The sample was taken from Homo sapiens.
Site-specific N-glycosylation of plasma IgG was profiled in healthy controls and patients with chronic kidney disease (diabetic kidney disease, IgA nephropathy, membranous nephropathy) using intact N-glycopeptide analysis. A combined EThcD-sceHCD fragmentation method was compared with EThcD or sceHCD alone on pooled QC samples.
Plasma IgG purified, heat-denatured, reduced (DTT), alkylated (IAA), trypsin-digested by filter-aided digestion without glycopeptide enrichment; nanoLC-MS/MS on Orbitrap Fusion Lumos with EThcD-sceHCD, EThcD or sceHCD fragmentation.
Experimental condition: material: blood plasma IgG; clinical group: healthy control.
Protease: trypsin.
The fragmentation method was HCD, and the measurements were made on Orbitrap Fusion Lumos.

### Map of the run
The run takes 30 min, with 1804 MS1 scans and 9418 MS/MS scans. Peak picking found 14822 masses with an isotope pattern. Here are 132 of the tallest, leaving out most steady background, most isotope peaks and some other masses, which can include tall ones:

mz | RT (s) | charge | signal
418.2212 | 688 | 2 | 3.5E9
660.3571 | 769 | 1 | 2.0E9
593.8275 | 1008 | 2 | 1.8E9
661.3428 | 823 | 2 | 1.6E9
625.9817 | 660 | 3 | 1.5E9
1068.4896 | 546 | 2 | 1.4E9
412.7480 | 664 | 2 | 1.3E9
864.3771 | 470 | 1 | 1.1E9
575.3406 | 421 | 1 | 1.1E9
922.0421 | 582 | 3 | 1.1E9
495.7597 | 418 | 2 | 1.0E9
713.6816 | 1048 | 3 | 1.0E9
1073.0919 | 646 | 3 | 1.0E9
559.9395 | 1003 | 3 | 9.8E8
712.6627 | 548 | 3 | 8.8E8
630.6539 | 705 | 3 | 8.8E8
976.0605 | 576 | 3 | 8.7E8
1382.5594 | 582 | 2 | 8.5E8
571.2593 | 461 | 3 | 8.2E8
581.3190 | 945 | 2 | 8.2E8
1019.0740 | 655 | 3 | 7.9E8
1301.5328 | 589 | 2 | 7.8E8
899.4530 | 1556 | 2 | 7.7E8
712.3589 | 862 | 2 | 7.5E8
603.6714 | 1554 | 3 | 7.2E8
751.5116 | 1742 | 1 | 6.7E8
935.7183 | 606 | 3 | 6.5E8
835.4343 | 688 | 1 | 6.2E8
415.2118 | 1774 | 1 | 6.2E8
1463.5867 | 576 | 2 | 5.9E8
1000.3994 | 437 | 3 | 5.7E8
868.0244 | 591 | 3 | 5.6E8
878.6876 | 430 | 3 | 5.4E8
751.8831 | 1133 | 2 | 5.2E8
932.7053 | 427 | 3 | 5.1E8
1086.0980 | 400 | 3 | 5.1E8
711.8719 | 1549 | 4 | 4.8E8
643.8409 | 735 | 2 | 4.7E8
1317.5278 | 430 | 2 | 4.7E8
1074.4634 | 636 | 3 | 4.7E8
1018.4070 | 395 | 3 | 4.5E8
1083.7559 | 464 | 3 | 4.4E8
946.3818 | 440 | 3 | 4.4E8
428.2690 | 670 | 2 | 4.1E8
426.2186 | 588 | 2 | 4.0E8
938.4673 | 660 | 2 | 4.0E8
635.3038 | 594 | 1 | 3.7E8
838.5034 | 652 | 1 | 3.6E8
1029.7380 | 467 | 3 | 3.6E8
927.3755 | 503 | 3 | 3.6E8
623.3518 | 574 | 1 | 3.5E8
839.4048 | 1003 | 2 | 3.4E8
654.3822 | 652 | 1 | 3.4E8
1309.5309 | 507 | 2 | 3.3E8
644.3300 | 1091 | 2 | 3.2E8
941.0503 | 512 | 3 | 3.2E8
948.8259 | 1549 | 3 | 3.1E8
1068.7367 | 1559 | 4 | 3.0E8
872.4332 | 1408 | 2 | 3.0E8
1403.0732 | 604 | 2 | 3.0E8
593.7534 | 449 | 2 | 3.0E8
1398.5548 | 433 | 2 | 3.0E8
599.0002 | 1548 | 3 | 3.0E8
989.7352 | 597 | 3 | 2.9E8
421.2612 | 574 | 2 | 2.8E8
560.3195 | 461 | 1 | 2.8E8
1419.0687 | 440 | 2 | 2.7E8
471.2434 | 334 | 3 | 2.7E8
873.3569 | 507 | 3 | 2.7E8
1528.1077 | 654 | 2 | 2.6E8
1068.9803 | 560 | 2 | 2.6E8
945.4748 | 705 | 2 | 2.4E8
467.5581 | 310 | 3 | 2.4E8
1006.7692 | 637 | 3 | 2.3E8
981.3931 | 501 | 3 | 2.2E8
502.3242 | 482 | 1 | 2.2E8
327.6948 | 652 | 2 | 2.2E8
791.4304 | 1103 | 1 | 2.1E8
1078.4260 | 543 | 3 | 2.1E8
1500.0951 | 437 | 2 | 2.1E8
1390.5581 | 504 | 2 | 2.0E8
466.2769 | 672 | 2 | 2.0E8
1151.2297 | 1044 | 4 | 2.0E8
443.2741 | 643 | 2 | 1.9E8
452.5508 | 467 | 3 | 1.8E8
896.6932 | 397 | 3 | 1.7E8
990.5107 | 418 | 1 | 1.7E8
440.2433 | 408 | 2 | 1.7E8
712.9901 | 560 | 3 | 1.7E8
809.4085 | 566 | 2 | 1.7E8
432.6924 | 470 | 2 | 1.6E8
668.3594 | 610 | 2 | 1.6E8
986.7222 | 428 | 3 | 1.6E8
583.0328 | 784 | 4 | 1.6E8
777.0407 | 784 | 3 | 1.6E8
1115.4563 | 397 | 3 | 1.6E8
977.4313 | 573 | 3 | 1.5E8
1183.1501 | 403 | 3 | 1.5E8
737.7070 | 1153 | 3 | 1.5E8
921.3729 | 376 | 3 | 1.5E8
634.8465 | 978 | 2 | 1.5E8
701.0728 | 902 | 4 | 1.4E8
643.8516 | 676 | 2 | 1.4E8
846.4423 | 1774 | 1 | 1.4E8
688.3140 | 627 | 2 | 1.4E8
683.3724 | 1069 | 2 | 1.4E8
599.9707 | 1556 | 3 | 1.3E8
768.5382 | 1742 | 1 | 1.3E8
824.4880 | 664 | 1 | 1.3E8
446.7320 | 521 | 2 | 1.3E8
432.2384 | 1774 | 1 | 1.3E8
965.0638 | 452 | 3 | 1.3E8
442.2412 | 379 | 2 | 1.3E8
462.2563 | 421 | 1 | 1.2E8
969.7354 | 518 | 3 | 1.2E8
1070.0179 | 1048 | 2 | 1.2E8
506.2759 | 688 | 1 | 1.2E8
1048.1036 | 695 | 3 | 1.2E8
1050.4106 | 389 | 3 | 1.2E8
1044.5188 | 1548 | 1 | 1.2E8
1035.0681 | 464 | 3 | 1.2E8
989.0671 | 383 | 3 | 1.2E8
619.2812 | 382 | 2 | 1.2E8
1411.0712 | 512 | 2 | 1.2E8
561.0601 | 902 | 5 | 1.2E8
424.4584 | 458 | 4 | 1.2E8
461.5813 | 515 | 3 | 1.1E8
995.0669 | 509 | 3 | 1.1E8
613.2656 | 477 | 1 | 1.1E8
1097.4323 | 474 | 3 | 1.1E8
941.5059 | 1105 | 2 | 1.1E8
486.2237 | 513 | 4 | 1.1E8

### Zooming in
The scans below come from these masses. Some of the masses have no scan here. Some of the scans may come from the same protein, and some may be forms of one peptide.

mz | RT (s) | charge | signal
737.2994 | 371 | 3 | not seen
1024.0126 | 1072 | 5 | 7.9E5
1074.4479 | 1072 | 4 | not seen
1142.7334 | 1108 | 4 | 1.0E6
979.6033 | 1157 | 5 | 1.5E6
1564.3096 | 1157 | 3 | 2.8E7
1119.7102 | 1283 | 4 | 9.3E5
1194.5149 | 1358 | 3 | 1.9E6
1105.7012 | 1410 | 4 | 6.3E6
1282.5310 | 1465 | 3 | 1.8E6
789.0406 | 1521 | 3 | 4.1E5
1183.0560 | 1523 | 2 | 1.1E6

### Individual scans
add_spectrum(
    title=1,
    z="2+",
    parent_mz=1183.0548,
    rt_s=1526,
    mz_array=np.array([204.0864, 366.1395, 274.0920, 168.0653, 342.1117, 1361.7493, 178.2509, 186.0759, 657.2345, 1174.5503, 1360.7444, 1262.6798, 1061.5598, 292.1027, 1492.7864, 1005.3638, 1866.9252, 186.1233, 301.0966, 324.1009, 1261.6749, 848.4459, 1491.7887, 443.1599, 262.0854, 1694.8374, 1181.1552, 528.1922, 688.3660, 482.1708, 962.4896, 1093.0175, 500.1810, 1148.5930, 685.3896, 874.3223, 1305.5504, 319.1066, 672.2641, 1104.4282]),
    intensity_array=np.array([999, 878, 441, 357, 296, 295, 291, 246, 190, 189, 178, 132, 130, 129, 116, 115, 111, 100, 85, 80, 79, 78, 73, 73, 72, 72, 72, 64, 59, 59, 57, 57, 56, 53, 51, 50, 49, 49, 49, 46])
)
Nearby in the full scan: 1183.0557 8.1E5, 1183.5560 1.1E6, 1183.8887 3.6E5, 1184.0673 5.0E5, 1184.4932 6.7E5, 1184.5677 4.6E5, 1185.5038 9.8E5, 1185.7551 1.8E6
Best match: STGKPTLYNVSLVMSDTAGTC(cam)Y
Confidence: confident
From: Immunoglobulin mu heavy chain (P0DOX6)
Peak labels:
301.0966: GTC(cam)-H2O internal
319.1066: GTC(cam) internal
324.1009: y2-H2O
342.1117: y2
443.1599: y3
482.1708: y4-H2O
500.1810: y4
672.2641: y6
685.3896: b7
688.3660: PTLYNV internal
848.4459: b8
874.3223: y8
962.4896: b9
1005.3638: y9
1061.5598: b10
1104.4282: y10
1148.5930: b11
1174.5503: precursor-NH3^2
1261.6749: b12
1360.7444: b13
1361.7493: b13 13C
1491.7887: b14
1492.7864: b14 13C

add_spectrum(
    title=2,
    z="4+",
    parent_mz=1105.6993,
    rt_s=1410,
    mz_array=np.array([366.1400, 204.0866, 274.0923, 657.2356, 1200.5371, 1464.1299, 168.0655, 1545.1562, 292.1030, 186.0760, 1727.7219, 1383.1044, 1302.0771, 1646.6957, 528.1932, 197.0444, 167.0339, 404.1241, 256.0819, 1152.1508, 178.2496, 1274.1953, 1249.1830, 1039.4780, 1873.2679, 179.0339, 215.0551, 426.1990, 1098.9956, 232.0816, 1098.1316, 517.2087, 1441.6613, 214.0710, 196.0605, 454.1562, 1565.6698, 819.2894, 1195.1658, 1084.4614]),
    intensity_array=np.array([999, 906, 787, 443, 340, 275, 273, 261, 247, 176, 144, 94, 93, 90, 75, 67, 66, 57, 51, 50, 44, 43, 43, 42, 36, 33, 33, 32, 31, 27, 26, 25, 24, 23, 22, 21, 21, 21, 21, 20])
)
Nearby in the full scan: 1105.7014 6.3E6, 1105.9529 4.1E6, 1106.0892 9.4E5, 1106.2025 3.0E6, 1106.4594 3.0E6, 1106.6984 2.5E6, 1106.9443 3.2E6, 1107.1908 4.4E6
Best match: unidentified

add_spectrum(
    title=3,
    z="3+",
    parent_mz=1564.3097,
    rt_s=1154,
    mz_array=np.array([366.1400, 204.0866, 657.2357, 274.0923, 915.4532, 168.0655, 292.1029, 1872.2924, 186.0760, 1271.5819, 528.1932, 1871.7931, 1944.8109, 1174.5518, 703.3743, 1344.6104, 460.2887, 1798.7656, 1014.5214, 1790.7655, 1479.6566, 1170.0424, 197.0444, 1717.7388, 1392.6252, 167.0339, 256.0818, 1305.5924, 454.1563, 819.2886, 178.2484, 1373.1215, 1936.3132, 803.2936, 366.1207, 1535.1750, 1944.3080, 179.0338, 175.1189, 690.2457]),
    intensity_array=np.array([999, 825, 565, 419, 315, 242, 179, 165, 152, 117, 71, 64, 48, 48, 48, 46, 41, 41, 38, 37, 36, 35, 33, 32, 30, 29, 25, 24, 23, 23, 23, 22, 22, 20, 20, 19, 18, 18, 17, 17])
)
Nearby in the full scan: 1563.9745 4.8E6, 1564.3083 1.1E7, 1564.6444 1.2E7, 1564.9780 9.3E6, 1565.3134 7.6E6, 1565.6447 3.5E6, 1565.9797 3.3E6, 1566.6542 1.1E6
Best match: GLTFQQN(HexNAc4Hex5Fuc1NeuAc2)ASSMC(cam)VPDQDTAIR picked at isotope +1
Confidence: fairly confident
From: Immunoglobulin heavy constant mu (IGHM, P01871) (or a close relative)
Peak labels:
168.0655: HexNAc-2H2O oxonium
175.1189: y1
186.0760: HexNAc-H2O oxonium
204.0866: HexNAc oxonium
274.0923: NeuAc-H2O oxonium
292.1029: NeuAc oxonium
366.1400: HexHexNAc oxonium
460.2887: y4
528.1932: Hex2HexNAc oxonium
657.2357: HexHexNAcNeuAc oxonium
703.3743: y6
915.4532: y8
1014.5214: y9
1170.0424: Y0^2
1174.5518: y10
1271.5819: Y1^2
1305.5924: y11
1344.6104: Y1+Fuc^2
1373.1215: Y2^2
1392.6252: y12
1479.6566: y13
1535.1750: Y4^2

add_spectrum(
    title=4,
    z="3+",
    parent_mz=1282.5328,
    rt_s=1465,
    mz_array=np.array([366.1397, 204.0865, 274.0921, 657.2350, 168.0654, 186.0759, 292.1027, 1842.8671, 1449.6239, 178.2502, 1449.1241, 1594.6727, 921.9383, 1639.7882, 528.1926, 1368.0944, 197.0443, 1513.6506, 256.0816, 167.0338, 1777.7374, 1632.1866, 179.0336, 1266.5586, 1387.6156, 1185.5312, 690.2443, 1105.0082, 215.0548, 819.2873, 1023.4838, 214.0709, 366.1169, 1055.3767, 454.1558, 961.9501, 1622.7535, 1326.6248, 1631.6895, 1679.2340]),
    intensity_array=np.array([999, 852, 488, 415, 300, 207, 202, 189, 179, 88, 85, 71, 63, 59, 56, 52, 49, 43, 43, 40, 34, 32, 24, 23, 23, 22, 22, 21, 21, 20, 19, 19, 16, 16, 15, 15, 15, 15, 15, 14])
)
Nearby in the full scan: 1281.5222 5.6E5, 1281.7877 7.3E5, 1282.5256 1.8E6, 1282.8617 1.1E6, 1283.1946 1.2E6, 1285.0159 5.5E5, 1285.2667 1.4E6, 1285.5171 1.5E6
Best match: unknown

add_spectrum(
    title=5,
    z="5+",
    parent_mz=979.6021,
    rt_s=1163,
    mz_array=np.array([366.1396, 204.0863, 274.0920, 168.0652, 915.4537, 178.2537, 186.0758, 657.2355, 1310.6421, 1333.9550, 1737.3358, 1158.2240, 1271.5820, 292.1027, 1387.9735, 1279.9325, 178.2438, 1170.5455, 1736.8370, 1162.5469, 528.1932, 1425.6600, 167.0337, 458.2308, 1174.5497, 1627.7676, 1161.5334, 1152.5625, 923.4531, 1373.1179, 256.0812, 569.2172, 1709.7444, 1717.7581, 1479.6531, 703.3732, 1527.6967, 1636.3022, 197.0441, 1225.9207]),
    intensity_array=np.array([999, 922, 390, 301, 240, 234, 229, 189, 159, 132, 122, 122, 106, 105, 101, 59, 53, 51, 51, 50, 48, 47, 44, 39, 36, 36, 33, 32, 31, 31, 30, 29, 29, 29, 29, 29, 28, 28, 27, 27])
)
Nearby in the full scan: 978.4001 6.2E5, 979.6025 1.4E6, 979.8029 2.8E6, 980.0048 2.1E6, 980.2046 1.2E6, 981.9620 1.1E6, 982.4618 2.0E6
Best match: GLTFQQN(HexNAc5Hex5Fuc1NeuAc2)ASSMC(cam)VPDQDTAIR picked at isotope +1
Confidence: fairly confident
From: Immunoglobulin heavy constant mu (IGHM, P01871) (or a close relative)
Peak labels:
168.0652: HexNAc-2H2O oxonium
186.0758: HexNAc-H2O oxonium
204.0863: HexNAc oxonium
274.0920: NeuAc-H2O oxonium
292.1027: NeuAc oxonium
366.1396: HexHexNAc oxonium
458.2308: y8^2
528.1932: Hex2HexNAc oxonium
657.2355: HexHexNAcNeuAc oxonium
703.3732: y6
915.4537: y8
1174.5497: y10
1271.5820: Y1^2
1373.1179: Y2^2
1479.6531: y13

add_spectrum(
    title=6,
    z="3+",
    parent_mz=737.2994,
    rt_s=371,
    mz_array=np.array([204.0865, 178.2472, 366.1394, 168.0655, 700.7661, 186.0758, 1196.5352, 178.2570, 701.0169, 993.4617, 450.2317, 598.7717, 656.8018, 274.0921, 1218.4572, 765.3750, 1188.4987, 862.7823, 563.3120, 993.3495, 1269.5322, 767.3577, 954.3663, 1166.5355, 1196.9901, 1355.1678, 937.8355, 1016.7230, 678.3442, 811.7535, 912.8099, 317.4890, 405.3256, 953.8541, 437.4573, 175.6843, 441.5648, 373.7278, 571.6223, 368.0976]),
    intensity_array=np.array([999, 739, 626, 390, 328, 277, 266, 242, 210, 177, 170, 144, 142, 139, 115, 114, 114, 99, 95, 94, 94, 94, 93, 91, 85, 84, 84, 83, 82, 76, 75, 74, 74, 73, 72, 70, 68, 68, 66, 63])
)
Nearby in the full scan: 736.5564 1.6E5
Best match: N(HexNAc2Hex5)NSDISSTR
Confidence: fairly confident
From: Immunoglobulin heavy constant mu (IGHM, P01871)
Peak labels:
168.0655: HexNAc-2H2O oxonium
186.0758: HexNAc-H2O oxonium
204.0865: HexNAc oxonium
366.1394: HexHexNAc oxonium
450.2317: y4
563.3120: y5
598.7717: Y1^2
678.3442: y6
765.3750: y7
993.4617: Y0
1196.5352: Y1

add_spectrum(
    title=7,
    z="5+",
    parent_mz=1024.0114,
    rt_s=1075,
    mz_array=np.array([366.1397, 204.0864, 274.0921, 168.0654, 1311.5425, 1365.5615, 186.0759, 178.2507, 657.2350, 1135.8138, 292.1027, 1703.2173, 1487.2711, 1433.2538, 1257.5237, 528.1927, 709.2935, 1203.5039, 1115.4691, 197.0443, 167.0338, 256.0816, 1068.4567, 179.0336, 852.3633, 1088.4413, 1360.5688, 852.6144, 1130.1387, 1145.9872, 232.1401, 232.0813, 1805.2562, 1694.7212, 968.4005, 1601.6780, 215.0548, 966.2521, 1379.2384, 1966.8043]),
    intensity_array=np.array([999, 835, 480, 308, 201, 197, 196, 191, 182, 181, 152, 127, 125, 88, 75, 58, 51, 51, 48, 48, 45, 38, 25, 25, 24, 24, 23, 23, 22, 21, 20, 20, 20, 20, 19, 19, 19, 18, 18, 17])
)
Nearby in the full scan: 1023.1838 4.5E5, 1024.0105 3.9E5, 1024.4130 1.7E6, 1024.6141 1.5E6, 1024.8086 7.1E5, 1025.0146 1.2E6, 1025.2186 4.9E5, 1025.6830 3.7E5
Best match: no confident match

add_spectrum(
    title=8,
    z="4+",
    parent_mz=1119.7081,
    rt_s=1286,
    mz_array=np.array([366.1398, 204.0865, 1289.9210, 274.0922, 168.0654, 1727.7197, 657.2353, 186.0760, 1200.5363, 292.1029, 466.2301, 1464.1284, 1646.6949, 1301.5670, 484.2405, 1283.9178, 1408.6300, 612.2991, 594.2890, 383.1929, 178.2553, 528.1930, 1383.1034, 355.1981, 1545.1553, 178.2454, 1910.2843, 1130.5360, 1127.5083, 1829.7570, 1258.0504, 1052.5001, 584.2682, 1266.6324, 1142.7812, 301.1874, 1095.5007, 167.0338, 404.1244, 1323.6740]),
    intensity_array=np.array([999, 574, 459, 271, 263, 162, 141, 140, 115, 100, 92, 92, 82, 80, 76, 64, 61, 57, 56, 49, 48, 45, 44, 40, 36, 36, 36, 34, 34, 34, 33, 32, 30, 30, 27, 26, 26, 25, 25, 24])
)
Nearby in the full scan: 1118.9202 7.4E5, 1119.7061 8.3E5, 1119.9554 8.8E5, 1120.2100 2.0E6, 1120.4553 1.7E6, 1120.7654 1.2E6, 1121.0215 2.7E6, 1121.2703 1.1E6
Best match: no confident match

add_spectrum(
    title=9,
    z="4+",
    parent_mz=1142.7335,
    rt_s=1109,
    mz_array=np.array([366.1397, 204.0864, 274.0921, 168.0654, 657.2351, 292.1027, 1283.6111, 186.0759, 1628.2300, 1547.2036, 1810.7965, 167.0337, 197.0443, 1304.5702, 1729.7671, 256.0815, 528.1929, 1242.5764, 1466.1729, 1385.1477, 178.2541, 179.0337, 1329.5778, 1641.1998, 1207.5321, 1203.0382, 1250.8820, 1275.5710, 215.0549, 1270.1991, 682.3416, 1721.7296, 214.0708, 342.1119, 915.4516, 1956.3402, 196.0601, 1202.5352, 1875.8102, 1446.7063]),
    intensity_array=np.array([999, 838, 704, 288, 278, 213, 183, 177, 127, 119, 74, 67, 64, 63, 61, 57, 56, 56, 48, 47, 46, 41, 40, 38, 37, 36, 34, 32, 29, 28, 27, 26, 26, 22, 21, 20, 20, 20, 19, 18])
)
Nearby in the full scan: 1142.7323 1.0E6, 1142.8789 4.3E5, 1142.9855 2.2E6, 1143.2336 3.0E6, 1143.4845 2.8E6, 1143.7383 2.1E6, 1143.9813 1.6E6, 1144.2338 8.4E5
Best match: no reliable match

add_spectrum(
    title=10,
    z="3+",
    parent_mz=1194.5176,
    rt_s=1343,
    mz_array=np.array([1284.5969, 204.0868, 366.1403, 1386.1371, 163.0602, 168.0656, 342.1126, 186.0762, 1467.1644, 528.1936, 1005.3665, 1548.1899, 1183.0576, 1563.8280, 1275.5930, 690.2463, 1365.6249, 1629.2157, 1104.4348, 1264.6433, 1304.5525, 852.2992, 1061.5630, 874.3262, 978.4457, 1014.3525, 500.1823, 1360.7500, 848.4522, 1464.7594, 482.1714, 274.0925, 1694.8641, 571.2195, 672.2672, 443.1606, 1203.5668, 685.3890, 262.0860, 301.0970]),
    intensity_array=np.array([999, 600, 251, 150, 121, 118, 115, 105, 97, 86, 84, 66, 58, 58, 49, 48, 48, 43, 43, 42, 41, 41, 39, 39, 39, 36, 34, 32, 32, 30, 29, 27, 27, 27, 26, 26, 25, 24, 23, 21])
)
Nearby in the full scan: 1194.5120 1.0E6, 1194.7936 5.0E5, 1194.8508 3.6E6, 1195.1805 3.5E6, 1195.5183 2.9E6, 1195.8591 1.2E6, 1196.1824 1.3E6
Best match: STGKPTLYN(HexNAc2Hex5)VSLVMSDTAGTC(cam)Y
Confidence: fairly confident
From: Immunoglobulin mu heavy chain (P0DOX6)
Peak labels:
168.0656: HexNAc-2H2O oxonium
186.0762: HexNAc-H2O oxonium
204.0868: HexNAc oxonium
262.0860: TC(cam) internal
342.1126: y2
366.1403: HexHexNAc oxonium
443.1606: y3
482.1714: y4-H2O
500.1823: y4
528.1936: Hex2HexNAc oxonium
571.2195: y5
672.2672: y6
685.3890: b7
848.4522: b8
874.3262: y8
978.4457: Y3^3
1005.3665: y9
1061.5630: b10
1104.4348: y10
1183.0576: Y0^2
1284.5969: Y1^2
1304.5525: y12
1360.7500: b13
1386.1371: Y2^2
1467.1644: Y3^2
1548.1899: Y4^2
1629.2157: Y5^2

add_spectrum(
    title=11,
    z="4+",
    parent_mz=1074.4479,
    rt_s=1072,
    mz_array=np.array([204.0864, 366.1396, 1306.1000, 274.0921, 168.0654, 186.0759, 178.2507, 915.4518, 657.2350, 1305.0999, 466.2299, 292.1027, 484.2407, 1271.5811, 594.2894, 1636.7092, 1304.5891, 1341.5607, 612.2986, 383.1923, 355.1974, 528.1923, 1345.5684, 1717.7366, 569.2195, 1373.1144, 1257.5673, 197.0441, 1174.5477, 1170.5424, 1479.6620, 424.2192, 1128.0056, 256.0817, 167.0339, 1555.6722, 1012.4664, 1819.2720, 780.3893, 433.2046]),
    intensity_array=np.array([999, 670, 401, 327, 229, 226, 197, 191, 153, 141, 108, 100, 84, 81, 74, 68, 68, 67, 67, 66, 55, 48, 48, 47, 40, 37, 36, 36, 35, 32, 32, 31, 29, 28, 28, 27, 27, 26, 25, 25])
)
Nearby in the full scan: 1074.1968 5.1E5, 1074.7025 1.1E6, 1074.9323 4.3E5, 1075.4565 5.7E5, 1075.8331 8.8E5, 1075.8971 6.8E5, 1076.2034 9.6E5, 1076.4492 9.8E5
Best match: GLTFQQN(HexNAc5Hex4NeuAc1)ASSMC(cam)VPDQDTAIR picked at isotope +1
Confidence: fairly confident
From: Immunoglobulin heavy constant mu (IGHM, P01871) (or a close relative)
Peak labels:
168.0654: HexNAc-2H2O oxonium
186.0759: HexNAc-H2O oxonium
204.0864: HexNAc oxonium
274.0921: NeuAc-H2O oxonium
292.1027: NeuAc oxonium
366.1396: HexHexNAc oxonium
528.1923: Hex2HexNAc oxonium
657.2350: HexHexNAcNeuAc oxonium
915.4518: y8
1174.5477: y10
1271.5811: Y1^2
1373.1144: Y2^2
1479.6620: y13
1636.7092: b15

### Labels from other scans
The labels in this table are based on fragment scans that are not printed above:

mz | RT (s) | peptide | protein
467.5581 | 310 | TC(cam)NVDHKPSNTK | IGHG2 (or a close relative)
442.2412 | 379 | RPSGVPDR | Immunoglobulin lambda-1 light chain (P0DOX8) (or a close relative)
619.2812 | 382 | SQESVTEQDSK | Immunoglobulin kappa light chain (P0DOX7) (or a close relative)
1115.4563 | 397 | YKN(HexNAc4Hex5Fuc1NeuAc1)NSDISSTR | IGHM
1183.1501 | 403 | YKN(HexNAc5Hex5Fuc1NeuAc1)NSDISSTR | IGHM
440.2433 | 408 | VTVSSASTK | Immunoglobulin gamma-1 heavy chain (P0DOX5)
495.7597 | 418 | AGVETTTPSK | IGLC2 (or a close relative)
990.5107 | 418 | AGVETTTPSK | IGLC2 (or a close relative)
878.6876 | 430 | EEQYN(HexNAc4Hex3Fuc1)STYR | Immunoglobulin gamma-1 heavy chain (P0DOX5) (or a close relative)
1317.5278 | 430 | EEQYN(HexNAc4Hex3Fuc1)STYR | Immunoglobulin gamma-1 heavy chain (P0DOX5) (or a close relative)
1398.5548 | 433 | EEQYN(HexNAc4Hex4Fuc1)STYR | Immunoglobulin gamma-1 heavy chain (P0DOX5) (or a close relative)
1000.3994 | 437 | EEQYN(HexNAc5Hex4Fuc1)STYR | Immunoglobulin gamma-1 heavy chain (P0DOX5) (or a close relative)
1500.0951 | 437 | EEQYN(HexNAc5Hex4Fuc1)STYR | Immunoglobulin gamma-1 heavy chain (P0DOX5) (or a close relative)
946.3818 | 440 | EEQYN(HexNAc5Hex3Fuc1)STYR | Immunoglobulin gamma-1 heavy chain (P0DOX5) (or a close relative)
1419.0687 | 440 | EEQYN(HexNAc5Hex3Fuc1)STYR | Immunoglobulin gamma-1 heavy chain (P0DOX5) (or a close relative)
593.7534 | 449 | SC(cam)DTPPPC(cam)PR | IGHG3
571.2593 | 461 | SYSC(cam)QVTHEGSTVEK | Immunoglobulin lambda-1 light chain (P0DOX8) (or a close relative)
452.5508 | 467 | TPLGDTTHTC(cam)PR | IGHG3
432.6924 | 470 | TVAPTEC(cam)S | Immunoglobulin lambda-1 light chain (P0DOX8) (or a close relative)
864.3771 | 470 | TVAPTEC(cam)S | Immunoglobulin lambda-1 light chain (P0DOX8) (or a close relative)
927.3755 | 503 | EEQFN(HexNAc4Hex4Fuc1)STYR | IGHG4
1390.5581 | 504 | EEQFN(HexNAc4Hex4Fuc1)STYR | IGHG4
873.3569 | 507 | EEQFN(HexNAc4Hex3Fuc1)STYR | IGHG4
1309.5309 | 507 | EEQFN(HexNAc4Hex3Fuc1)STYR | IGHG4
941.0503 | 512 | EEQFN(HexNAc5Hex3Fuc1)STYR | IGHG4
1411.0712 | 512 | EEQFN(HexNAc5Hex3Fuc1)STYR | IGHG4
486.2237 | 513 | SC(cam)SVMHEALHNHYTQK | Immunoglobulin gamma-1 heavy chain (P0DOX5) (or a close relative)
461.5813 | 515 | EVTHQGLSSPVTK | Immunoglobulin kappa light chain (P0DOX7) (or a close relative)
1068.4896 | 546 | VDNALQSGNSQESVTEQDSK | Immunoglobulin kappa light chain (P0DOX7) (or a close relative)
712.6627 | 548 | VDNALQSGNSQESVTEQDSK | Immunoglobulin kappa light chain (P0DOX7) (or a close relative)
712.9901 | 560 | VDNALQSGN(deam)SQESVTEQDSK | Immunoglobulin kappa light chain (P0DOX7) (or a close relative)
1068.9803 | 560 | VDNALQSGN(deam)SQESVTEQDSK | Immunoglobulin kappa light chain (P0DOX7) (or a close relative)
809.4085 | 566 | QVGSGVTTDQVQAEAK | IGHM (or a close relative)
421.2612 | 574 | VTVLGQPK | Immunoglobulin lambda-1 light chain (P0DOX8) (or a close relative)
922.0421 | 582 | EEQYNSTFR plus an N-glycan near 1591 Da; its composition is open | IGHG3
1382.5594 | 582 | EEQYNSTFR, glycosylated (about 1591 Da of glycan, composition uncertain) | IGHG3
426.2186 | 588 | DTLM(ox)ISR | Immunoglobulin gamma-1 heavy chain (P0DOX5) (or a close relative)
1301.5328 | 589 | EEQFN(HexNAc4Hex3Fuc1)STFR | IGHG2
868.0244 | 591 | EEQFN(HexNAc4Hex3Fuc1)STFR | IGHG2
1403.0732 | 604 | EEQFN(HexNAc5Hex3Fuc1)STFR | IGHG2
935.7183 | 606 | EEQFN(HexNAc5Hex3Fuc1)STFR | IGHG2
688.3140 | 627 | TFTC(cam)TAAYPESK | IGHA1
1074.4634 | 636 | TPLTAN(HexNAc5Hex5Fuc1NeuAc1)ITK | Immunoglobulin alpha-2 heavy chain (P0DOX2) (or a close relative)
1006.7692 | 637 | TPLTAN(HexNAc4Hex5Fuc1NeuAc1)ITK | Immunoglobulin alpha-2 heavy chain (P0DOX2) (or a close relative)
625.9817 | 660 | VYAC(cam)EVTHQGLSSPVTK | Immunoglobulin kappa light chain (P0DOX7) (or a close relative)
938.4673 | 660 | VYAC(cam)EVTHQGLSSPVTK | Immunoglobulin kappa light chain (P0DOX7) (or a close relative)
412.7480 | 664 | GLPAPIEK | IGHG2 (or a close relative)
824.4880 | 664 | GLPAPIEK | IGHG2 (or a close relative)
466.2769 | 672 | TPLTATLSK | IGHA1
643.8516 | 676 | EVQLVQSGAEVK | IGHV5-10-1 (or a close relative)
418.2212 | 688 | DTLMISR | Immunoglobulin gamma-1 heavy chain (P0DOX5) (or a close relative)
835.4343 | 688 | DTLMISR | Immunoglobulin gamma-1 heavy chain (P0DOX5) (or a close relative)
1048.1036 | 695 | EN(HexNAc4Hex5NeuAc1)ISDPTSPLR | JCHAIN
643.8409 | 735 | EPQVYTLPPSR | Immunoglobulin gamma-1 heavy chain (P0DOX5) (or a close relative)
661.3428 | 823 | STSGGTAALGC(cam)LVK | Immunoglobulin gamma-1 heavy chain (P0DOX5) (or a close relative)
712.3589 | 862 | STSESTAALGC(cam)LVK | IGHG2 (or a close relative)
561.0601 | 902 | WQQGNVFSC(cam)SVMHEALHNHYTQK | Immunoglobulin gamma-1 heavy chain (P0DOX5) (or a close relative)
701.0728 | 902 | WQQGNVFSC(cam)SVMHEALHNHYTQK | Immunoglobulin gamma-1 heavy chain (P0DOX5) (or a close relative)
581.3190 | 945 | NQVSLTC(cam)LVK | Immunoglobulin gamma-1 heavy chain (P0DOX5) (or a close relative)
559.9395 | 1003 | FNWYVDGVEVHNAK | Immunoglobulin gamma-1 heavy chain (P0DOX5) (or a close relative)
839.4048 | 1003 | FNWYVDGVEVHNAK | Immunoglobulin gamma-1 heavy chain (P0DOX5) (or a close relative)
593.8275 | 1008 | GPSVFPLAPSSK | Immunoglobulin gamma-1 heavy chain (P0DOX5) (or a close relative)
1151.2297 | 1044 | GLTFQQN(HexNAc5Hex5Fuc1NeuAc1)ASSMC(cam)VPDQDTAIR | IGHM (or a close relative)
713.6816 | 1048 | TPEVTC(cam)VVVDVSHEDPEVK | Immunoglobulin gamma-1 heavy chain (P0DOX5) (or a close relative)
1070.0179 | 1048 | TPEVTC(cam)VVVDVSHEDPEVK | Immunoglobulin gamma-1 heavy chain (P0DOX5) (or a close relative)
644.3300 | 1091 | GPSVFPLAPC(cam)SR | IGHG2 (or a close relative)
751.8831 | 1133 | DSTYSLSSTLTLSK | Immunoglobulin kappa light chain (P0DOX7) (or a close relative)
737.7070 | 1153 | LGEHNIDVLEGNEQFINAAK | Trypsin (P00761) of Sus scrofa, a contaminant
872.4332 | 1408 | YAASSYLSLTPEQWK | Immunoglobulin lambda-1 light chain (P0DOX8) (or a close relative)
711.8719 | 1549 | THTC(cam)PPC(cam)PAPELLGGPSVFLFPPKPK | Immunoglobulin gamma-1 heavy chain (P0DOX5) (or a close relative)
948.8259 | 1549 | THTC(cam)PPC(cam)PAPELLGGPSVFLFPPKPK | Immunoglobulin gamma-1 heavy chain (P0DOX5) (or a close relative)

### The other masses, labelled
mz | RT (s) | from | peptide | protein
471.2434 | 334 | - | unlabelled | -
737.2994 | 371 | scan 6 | N(HexNAc2Hex5)NSDISSTR | IGHM
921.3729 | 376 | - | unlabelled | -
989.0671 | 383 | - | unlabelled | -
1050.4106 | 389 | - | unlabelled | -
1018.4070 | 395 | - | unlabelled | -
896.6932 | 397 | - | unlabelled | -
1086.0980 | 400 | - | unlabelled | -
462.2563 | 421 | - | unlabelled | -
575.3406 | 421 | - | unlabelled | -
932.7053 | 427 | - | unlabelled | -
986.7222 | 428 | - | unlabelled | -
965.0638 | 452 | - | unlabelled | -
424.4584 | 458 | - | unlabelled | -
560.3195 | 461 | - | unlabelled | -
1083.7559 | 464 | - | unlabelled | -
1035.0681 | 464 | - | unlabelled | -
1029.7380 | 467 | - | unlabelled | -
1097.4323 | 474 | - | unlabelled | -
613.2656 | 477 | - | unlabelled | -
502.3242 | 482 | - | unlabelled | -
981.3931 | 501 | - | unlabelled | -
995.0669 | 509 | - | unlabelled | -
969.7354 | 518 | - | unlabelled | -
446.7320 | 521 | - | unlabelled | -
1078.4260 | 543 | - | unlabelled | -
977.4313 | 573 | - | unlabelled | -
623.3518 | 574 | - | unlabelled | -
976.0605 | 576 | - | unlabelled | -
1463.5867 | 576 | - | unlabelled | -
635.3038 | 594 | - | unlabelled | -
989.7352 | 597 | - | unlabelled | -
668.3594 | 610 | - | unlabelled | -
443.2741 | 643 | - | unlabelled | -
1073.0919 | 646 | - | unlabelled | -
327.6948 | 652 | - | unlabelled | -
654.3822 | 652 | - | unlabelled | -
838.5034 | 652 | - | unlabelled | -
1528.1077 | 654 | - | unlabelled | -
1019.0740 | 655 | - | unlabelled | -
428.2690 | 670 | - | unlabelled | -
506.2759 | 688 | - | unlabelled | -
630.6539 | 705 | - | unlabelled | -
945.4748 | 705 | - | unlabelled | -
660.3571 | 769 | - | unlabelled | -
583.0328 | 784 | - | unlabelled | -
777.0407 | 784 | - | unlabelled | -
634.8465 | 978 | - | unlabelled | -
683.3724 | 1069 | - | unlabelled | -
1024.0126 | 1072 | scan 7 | unlabelled | -
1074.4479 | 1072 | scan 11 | GLTFQQN(HexNAc5Hex4NeuAc1)ASSMC(cam)VPDQDTAIR picked at isotope +1 | IGHM (or a close relative)
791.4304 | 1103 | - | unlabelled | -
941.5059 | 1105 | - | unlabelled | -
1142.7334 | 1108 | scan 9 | unlabelled | -
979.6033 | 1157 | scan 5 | GLTFQQN(HexNAc5Hex5Fuc1NeuAc2)ASSMC(cam)VPDQDTAIR picked at isotope +1 | IGHM (or a close relative)
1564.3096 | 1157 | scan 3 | GLTFQQN(HexNAc4Hex5Fuc1NeuAc2)ASSMC(cam)VPDQDTAIR picked at isotope +1 | IGHM (or a close relative)
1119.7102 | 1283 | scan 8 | unlabelled | -
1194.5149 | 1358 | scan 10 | STGKPTLYN(HexNAc2Hex5)VSLVMSDTAGTC(cam)Y | Immunoglobulin mu heavy chain (P0DOX6)
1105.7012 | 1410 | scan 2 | unlabelled | -
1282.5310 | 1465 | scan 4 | unlabelled | -
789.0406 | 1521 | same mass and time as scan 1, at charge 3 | STGKPTLYNVSLVMSDTAGTC(cam)Y | Immunoglobulin mu heavy chain (P0DOX6)
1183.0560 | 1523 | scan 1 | STGKPTLYNVSLVMSDTAGTC(cam)Y | Immunoglobulin mu heavy chain (P0DOX6)
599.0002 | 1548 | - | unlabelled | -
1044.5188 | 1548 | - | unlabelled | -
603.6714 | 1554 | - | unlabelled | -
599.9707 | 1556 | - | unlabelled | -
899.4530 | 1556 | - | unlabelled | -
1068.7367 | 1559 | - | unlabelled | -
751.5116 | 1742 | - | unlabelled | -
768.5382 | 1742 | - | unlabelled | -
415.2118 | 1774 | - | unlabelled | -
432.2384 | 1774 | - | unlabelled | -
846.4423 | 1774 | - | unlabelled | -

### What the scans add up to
- Scans 3, 5, 6 and 11: 2 peptides of Immunoglobulin heavy constant mu (IGHM, P01871). These scans cover residues 46-54 and 203-223 of its 474 residues. 1 of the peptides could also come from a close relative.